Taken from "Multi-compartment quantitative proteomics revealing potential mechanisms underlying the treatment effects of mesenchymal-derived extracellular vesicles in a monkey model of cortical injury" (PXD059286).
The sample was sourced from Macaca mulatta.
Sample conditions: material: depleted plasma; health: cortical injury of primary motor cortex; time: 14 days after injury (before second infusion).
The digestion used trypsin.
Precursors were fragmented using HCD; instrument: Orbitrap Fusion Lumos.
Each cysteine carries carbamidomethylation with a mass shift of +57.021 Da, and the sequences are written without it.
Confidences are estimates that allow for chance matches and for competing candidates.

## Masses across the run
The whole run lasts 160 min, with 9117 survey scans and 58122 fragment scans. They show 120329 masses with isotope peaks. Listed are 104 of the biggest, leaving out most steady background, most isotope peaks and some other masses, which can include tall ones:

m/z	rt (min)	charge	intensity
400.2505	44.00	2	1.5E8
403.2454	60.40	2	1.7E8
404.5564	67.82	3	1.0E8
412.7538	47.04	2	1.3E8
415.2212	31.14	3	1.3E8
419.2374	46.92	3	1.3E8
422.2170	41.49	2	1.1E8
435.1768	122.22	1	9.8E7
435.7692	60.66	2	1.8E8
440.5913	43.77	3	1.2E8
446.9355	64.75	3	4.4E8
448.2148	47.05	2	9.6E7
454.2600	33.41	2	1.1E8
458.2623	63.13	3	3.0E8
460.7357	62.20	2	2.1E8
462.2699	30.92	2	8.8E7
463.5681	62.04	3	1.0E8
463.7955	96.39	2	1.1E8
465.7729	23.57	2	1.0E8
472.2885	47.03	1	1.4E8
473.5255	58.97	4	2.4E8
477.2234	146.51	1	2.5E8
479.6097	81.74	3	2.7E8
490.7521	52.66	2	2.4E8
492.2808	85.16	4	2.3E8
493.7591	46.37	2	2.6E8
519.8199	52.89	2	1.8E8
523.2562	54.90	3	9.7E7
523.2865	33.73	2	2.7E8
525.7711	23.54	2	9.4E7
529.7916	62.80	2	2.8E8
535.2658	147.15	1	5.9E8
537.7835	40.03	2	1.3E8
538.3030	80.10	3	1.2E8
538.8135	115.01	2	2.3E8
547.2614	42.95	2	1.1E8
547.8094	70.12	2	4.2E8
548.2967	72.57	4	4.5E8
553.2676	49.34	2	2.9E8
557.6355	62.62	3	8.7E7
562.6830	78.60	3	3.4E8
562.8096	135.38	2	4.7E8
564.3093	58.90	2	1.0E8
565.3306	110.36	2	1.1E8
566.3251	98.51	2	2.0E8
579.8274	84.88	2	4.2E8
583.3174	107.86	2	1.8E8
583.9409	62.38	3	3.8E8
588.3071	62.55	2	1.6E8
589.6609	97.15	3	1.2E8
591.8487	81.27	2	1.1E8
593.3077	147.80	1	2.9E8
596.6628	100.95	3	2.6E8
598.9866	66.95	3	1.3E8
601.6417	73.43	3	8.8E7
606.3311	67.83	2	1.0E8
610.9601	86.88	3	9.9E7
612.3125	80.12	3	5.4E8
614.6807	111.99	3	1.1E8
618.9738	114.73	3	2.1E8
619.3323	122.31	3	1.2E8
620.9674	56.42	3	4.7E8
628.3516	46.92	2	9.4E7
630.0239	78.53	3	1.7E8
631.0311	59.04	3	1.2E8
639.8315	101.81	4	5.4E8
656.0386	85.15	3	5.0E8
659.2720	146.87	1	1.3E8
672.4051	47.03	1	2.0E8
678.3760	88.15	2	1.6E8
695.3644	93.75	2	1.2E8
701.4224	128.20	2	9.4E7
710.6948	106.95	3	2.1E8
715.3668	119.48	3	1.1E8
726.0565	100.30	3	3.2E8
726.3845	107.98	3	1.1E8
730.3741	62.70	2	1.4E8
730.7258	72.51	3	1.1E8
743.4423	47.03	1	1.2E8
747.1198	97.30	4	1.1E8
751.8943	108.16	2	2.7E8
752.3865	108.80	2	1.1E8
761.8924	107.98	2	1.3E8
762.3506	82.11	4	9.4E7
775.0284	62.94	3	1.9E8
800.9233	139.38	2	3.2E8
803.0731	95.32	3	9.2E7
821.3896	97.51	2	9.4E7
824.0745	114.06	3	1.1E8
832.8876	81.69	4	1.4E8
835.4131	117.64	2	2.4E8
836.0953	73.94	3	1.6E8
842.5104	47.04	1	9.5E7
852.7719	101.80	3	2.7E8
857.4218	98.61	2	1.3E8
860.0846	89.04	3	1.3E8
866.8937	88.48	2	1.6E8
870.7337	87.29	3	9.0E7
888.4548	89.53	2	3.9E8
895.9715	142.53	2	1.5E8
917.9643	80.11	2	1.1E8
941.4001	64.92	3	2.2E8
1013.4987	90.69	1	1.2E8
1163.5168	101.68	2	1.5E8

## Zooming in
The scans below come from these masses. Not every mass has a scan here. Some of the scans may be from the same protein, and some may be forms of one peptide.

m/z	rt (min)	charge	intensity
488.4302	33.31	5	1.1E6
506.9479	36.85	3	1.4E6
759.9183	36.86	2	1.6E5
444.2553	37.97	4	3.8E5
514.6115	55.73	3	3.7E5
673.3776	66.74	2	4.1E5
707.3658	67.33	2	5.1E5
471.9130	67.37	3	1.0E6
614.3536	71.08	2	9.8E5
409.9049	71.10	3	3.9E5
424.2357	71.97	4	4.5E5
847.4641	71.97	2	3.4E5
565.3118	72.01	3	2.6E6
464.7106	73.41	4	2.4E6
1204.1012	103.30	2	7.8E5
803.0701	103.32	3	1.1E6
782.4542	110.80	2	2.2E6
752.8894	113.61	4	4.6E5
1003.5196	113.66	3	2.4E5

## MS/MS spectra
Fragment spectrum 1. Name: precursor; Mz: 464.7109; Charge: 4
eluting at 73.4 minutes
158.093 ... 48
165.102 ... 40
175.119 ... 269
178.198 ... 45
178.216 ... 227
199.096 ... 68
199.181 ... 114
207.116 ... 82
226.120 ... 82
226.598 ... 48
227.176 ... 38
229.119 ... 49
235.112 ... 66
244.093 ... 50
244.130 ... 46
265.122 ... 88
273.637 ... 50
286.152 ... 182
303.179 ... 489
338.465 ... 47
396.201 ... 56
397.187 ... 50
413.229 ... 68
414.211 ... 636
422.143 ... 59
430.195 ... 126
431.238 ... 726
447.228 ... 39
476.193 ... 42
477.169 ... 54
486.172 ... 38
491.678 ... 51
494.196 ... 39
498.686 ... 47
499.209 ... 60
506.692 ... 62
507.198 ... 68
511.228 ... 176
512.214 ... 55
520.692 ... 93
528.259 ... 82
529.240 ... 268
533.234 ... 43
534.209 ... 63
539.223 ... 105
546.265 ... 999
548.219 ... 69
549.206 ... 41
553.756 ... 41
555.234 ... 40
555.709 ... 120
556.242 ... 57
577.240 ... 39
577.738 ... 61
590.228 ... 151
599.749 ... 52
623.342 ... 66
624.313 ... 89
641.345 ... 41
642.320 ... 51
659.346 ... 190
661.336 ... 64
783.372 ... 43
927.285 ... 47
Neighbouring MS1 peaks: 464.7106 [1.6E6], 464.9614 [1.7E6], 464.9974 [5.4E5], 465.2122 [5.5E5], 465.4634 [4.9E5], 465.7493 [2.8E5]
Labelled peaks: y1-NH3+ (158.093), y1+ (175.119), int. EN (244.093), y5-NH3++ (265.122), y5++ (273.637), y3-NH3+ (286.152), y3+ (303.179), y4-H2O+ (414.211), b5-NH3+ (511.228), b5+ (528.259), y5-NH3+ (529.240), b9++ (534.209), y5+ (546.265)
Possible peptides:
#1 RDAGQYSCEIENEAGR via the M+1 peak (confidence 0.50)

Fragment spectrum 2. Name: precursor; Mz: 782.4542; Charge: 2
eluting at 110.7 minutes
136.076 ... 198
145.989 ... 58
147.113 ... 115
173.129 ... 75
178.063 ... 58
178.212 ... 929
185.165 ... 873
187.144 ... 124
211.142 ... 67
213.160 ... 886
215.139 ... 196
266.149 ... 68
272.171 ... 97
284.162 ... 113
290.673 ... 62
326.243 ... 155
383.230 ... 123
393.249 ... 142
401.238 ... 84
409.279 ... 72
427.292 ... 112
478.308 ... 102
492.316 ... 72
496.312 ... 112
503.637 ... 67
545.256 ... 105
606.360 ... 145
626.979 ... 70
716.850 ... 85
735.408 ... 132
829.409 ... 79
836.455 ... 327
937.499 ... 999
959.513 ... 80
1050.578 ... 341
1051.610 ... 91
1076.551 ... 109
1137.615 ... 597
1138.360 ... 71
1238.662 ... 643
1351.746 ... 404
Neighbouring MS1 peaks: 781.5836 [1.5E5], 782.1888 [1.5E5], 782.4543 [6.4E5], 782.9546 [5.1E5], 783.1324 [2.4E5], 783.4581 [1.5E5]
Labelled peaks: y1+ (147.113), a2+ (185.165), int. IT-CO (187.144), b2+ (213.160), int. IT (215.139), b3+ (326.243), y3+ (393.249), b4-H2O+ (409.279), b4+ (427.292), y4+ (492.316), b5-H2O+ (496.312), y5+ (606.360), y6+ (735.408), y7+ (836.455), y8+ (937.499), y9+ (1050.578), y10+ (1137.615), y11+ (1238.662), y12+ (1351.746)
Possible peptides:
#1 VIITSITTENVFVK (confidence 0.99)

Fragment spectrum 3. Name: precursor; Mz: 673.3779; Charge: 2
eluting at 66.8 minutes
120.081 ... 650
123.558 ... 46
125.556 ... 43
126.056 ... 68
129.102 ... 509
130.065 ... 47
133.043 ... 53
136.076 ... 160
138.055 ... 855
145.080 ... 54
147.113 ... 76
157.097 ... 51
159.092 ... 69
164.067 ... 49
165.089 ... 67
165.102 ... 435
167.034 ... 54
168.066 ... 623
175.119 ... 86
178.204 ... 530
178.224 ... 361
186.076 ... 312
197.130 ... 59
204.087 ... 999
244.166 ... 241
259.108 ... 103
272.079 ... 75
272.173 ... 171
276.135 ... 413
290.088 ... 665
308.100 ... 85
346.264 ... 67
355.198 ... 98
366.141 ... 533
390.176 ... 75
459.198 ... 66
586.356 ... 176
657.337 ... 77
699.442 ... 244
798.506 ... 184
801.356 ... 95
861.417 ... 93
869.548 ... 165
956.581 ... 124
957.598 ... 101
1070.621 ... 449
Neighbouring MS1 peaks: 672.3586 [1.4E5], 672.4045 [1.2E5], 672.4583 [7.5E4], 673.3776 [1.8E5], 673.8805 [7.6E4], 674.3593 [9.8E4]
Labelled peaks: imm F (120.081), y1-H2O+ (129.102), y1+ (147.113), y2+ (244.166), b2-NH3+ (259.108), b2+ (276.135), y3-NH3+ (355.198), b3+ (390.176), b4-H2O+ (459.198), y5+ (586.356), y6+ (699.442), y7+ (798.506), y8+ (869.548), y9+ (956.581), y10+ (1070.621)
Possible peptides:
#1 FQNSAVLTIQPK (confidence 0.99)

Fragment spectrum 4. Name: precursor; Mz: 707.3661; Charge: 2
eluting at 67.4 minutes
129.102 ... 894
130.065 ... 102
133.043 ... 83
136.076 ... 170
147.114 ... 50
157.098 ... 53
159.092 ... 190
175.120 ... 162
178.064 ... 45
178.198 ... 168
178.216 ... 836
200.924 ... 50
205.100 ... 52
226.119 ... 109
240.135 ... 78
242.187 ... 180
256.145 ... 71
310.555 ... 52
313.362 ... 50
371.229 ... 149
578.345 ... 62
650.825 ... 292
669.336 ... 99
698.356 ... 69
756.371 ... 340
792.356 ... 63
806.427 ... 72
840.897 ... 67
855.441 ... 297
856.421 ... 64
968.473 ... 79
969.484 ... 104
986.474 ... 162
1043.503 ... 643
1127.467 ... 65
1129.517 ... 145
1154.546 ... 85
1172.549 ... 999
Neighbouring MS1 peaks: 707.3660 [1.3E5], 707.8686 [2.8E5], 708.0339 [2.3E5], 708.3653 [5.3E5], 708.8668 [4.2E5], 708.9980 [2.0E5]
Labelled peaks: imm Y (136.076), y1+ (175.120), b2+ (242.187), b3+ (371.229), y11++ (650.825), y5+ (669.336), precursor-H2O++ (698.356), y6+ (756.371), y7+ (855.441), y8-H2O+ (968.473), y8+ (986.474), y9+ (1043.503), y10-H2O+ (1154.546), y10+ (1172.549)
Possible peptides:
#1 LKEGMVSIMSYR (confidence 0.99)

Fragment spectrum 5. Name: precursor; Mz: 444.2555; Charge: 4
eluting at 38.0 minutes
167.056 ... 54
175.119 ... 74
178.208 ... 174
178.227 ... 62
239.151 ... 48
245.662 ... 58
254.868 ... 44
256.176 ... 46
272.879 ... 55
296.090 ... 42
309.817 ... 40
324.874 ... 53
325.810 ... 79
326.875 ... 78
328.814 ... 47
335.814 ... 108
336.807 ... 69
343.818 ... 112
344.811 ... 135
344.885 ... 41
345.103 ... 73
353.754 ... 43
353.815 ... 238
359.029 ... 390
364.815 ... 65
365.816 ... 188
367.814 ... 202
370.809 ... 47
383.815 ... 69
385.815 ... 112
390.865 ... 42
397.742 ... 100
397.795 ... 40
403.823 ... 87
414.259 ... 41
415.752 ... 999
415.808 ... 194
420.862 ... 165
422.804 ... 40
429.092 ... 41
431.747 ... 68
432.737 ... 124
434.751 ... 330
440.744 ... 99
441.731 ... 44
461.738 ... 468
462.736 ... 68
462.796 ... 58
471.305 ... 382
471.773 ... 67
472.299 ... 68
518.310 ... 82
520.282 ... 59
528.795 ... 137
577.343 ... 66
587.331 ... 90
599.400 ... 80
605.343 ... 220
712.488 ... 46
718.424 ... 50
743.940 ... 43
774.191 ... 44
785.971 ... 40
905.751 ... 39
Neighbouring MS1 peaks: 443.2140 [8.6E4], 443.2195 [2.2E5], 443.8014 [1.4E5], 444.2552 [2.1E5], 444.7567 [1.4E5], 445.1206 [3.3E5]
Labelled peaks: y1+ (175.119), b2-NH3+ (239.151), b2+ (256.176), y7++ (414.259), y4+ (471.305), y8++ (471.773), b4+ (518.310), y9-NH3++ (520.282), y9++ (528.795), a5+ (577.343), b5-H2O+ (587.331), y5+ (599.400), b5+ (605.343), y6+ (712.488), b6+ (718.424)
Possible peptides:
#1 VRVYSLNDDLKPAKR (confidence 0.99)

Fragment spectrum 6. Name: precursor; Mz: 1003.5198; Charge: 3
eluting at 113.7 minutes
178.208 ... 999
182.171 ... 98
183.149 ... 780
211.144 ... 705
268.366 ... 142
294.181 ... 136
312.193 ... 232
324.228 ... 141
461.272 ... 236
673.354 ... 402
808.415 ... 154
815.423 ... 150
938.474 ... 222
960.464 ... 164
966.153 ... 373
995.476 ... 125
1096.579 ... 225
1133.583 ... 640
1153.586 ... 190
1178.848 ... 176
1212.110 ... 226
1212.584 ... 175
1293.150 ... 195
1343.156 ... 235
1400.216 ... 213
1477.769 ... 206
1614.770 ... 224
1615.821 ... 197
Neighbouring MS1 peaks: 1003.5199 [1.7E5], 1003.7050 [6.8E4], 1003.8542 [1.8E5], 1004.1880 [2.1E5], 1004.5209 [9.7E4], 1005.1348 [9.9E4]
Labelled peaks: a2+ (183.149), b2+ (211.144), int. PIT-H2O (294.181), int. PIT (312.193), b3+ (324.228), y4+ (461.272), y6+ (673.354), b14-NH3++ (808.415), b16++ (938.474), y19++ (1096.579), y10+ (1133.583), y20++ (1153.586), y23++ (1343.156), y13+ (1477.769), b14-NH3+ (1615.821)
Possible peptides:
#1 IPITYDNGFLFIHTDKPVYTPDQSVK (confidence 0.90)

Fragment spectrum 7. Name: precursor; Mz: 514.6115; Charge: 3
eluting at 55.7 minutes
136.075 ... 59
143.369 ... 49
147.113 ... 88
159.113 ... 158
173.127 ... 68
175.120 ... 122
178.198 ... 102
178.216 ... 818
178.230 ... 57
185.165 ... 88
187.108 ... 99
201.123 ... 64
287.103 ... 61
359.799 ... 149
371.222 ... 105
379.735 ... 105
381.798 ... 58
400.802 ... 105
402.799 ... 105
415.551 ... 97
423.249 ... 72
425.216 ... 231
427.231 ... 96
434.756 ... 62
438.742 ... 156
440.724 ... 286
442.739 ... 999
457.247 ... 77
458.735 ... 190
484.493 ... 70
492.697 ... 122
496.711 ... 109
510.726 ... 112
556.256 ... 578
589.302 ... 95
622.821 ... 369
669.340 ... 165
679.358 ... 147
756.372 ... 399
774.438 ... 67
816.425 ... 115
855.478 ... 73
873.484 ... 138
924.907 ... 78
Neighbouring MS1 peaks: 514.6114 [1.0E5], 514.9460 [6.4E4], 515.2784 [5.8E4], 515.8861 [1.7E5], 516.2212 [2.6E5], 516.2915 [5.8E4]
Relative to scan 4, the neutral mass is about 128.10 Da heavier. Recurring here: scan 4's y1+, y5+ and y6+.
Labelled peaks: imm Y (136.075), y1+ (175.120), y3+ (425.216), y4+ (556.256), y5+ (669.340), y6+ (756.372), b8-H2O+ (855.478), b8+ (873.484)
Possible peptides:
#1 KLKEGMVSIMSYR (confidence 0.90)

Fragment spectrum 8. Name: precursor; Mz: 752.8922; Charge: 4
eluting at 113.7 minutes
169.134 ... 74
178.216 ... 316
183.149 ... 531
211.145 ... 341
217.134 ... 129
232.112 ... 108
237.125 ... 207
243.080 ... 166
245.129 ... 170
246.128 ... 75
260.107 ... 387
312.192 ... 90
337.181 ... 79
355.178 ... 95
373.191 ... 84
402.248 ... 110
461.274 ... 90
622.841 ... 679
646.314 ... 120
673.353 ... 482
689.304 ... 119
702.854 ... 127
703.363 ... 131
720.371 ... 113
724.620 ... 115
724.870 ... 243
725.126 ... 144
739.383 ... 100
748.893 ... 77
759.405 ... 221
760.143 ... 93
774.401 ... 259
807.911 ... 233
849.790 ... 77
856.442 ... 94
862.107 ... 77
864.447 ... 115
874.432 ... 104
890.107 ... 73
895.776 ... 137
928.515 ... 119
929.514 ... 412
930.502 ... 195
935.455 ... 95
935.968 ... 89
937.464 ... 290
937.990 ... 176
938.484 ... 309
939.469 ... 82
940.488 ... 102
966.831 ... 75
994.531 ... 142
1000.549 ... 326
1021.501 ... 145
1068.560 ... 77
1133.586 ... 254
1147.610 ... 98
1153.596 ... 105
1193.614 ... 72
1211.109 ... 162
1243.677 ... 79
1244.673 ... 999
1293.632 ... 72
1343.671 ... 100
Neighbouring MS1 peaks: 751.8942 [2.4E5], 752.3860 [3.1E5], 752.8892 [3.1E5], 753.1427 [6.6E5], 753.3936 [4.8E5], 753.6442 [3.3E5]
The same neutral mass as scan 6, in a different charge state and at about the same time. Recurring here: that scan's b2+, b16++, y4+, y6+, y10+ and y20++.
Labelled peaks: a2+ (183.149), b2+ (211.145), int. PIT (312.192), y6++ (337.181), y4+ (461.274), y6+ (673.353), b6+ (703.363), y25++++ (724.620), y25++++ isotope (724.870), y25++++ 2nd isotope (725.126), y13++ (739.383), y7+ (774.401), y14++ (807.911), y15++ (864.447), b8+ (874.432), y23+++ (895.776), y8+ (937.464), y16++ (937.990), b16++ (938.484), y17++ (994.531), b9+ (1021.501), y10+ (1133.586), y20++ (1153.596), y21++ (1211.109), y11-H2O+ (1243.677)
Possible peptides:
#1 IPITYDNGFLFIHTDKPVYTPDQSVK (confidence 0.99)

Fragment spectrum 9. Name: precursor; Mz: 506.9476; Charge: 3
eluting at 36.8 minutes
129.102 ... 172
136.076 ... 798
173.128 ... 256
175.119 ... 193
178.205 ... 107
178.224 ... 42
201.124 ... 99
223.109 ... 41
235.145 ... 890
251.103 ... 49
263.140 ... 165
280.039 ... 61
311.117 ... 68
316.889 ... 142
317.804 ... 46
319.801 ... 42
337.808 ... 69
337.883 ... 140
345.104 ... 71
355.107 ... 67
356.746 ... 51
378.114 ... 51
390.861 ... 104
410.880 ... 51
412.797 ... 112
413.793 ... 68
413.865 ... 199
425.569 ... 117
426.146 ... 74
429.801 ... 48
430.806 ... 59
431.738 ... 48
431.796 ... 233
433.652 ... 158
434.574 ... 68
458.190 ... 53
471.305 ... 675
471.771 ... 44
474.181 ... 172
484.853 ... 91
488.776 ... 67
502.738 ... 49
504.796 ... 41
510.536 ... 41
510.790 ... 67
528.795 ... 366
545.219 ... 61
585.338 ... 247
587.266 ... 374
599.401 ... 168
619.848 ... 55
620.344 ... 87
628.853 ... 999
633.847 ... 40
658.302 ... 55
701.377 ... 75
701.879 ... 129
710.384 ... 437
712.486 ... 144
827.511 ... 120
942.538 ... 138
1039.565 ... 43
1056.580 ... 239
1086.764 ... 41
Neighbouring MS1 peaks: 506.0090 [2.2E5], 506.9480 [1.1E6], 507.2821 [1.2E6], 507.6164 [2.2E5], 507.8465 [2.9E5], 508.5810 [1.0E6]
Against scan 5, this peptide measures about 255.17 Da lighter. The peaks in common include scan 5's y1+, y4+, y5+, y6+, y8++ and y9++. Shifted by that mass: scan 5's b4+ to 263.140 (b2+ here).
Labelled peaks: imm Y (136.076), int. SL-CO (173.128), y1+ (175.119), int. SL (201.124), int. YS-CO (223.109), a2+ (235.145), int. YS (251.103), b2+ (263.140), int. NDD (345.104), y6++ (356.746), int. LNDD (458.190), y4+ (471.305), y8++ (471.771), y9++ (528.795), y10++ (585.338), y5+ (599.401), y11-H2O++ (619.848), y11-NH3++ (620.344), y11++ (628.853), y12-H2O++ (701.377), y12++ (710.384), y6+ (712.486), y7+ (827.511), y8+ (942.538), y9-NH3+ (1039.565), y9+ (1056.580)
Possible peptides:
#1 VYSLNDDLKPAKR (confidence 0.99)

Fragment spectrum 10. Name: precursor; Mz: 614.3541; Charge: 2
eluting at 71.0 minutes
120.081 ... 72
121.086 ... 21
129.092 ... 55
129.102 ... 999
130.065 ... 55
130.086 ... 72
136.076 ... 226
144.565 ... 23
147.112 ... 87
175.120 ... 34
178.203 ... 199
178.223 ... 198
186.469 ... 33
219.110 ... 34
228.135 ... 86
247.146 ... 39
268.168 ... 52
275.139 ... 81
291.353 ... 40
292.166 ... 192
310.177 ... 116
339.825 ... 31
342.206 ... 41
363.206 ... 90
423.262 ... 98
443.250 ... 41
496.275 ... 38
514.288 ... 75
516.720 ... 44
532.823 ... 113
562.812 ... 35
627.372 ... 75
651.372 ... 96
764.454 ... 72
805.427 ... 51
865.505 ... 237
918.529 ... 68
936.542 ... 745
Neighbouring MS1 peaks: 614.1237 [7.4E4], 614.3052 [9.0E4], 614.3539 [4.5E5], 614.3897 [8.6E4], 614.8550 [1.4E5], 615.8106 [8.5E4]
Labelled peaks: y1-H2O+ (129.102), y1-NH3+ (130.086), imm Y (136.076), y1+ (147.112), b2-NH3+ (275.139), b2+ (292.166), y2+ (310.177), b3+ (363.206), y3+ (423.262), int. TLLD (443.250), y9++ (532.823), y5+ (651.372), y6+ (764.454), y7+ (865.505), b8+ (918.529), y8+ (936.542)
Possible peptides:
#1 YKATLLDIYK (confidence 0.99)

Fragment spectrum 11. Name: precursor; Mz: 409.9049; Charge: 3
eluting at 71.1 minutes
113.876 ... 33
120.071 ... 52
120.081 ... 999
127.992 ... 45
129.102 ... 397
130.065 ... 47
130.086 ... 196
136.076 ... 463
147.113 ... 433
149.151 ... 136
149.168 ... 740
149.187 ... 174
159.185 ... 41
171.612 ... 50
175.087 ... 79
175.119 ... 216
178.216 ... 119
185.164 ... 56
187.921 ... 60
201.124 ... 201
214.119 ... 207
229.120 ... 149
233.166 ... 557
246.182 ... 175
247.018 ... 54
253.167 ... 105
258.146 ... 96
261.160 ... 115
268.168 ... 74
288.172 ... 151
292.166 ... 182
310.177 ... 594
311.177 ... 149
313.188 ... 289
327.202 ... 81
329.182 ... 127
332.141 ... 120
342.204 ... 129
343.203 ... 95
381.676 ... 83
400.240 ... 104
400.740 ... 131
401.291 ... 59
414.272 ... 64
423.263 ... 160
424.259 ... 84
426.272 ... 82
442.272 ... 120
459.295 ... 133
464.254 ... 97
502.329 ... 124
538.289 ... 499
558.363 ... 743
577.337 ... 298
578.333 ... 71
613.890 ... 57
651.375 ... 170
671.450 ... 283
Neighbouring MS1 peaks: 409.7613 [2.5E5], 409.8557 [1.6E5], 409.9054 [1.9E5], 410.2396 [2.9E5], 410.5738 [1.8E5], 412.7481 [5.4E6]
The same neutral mass as scan 10, at another charge and at about the same time. Recurring here: that scan's b2+, y1+, y2+, y3+ and y5+.
Labelled peaks: y1-H2O+ (129.102), y1-NH3+ (130.086), imm Y (136.076), y1+ (147.113), b2+ (292.166), y2+ (310.177), int. LLD (342.204), int. KATL (414.272), y3+ (423.263), b4+ (464.254), y4+ (538.289), b5+ (577.337), y5+ (651.375)
Possible peptides:
#1 YKATLLDIYK (confidence 0.99)

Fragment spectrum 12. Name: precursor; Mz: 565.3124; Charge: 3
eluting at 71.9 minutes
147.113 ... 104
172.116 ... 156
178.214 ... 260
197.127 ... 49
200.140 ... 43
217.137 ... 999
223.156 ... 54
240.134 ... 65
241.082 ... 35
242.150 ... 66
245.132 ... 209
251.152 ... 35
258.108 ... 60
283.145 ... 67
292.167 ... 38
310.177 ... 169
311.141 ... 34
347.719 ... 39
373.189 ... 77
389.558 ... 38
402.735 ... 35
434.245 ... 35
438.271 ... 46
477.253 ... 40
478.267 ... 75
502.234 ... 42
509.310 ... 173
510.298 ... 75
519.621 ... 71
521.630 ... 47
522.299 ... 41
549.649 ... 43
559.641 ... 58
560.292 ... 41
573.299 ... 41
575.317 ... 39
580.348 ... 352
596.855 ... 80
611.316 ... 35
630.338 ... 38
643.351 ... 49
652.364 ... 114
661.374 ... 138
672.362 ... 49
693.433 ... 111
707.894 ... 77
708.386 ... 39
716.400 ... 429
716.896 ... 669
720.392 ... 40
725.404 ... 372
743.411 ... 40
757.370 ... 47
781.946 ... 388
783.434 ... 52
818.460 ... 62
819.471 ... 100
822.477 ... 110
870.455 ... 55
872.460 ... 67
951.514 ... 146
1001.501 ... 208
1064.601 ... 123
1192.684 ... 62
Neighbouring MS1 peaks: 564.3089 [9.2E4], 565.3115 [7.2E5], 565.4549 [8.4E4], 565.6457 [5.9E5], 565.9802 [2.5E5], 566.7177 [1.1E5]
Labelled peaks: y1+ (147.113), int. AK (200.140), a2+ (217.137), int. LQ (242.150), b2+ (245.132), int. QE (258.108), y2-H2O+ (292.167), y2+ (310.177), b3+ (373.189), y7-H2O++ (402.735), y3+ (438.271), b4+ (502.234), y4+ (509.310), y13+++ (521.630), precursor-NH3+++ (559.641), y5+ (580.348), y10++ (596.855), b5+ (630.338), y11-H2O++ (652.364), y11++ (661.374), y6+ (693.433), y12-H2O++ (716.400), y12-NH3++ (716.896), y12++ (725.404), b6+ (743.411), y13++ (781.946), y7+ (822.477), b7+ (872.460), y8+ (951.514), b8+ (1001.501), y9+ (1064.601), y10+ (1192.684)
Possible peptides:
#1 MLQEKIEEIAAKYK (confidence 0.99)

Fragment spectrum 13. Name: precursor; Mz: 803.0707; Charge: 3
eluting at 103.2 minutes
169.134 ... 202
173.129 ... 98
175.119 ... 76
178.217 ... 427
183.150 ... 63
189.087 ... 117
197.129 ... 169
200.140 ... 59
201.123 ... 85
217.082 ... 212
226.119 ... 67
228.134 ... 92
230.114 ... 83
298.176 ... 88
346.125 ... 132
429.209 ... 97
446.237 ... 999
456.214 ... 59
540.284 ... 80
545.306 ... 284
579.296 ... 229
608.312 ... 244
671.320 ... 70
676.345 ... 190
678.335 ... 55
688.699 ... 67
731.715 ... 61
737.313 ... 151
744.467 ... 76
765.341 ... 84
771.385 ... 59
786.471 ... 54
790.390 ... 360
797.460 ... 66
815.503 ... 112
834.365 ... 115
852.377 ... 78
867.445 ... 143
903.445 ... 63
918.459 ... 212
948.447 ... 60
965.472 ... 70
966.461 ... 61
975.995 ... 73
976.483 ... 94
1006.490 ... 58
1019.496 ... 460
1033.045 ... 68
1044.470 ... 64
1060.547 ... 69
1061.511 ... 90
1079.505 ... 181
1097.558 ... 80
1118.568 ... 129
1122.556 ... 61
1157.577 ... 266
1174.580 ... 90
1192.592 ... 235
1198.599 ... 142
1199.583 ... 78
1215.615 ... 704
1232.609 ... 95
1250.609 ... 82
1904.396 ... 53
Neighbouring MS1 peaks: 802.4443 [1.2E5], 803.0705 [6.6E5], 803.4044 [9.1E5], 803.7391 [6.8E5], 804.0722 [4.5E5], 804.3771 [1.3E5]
Labelled peaks: int. PV-CO (169.134), a2+ (173.129), y1+ (175.119), int. PV (197.129), int. IN-CO (200.140), b2+ (201.123), int. IN (228.134), int. TQ (230.114), int. PVT (298.176), y4-NH3+ (429.209), y4+ (446.237), b5-H2O+ (456.214), y5+ (545.306), y11++ (608.312), int. PVTQNM (671.320), y6+ (676.345), b7+ (765.341), y7+ (790.390), b8-H2O+ (834.365), b8+ (852.377), y8+ (918.459), b9-NH3+ (948.447), b9+ (965.472), y9+ (1019.496), b10+ (1079.505), y10+ (1118.568), b11-H2O+ (1174.580), b11+ (1192.592), y11-NH3+ (1198.599), y11+ (1215.615)
Possible peptides:
#1 LSDASYQSINIPVTQNMVPSSR (confidence 0.99)

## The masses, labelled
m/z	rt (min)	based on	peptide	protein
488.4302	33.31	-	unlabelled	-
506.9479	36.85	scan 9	VYSLNDDLKPAKR	Complement C5 (F7GHV1)
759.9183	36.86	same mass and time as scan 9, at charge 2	VYSLNDDLKPAKR	Complement C5 (F7GHV1)
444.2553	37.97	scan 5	VRVYSLNDDLKPAKR	Complement C5 (F7GHV1)
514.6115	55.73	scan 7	KLKEGMVSIMSYR	Complement C5 (F7GHV1)
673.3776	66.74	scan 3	FQNSAVLTIQPK	Complement C5 (F7GHV1)
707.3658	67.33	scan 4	LKEGMVSIMSYR	Complement C5 (F7GHV1)
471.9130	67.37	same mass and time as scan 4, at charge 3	LKEGMVSIMSYR	Complement C5 (F7GHV1)
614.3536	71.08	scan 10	YKATLLDIYK	Complement C5 (F7GHV1)
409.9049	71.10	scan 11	YKATLLDIYK	Complement C5 (F7GHV1)
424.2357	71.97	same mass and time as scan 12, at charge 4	MLQEKIEEIAAKYK	Complement C5 (F7GHV1)
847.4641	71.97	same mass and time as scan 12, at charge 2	MLQEKIEEIAAKYK	Complement C5 (F7GHV1)
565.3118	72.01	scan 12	MLQEKIEEIAAKYK	Complement C5 (F7GHV1)
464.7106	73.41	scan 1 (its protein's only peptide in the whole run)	RDAGQYSCEIENEAGR via the M+1 peak (uncertain)	TTN, if the peptide is right (rests on one peptide)
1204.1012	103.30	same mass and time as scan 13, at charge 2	LSDASYQSINIPVTQNMVPSSR	Complement C5 (F7GHV1)
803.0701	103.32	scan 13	LSDASYQSINIPVTQNMVPSSR	Complement C5 (F7GHV1)
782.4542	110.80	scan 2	VIITSITTENVFVK	Complement C5 (F7GHV1)
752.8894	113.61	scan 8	IPITYDNGFLFIHTDKPVYTPDQSVK	Complement C5 (F7GHV1)
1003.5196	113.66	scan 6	IPITYDNGFLFIHTDKPVYTPDQSVK	Complement C5 (F7GHV1)

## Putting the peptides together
- Scans 2, 3, 4, 5, 6, 7, 8, 9, 10, 11, 12 and 13: 10 peptides of Complement C5 (C5, F7GHV1). These scans cover residues 79-90, 117-157, 518-539, 678-691, 1048-1060 and 1563-1586 of its 1676 residues.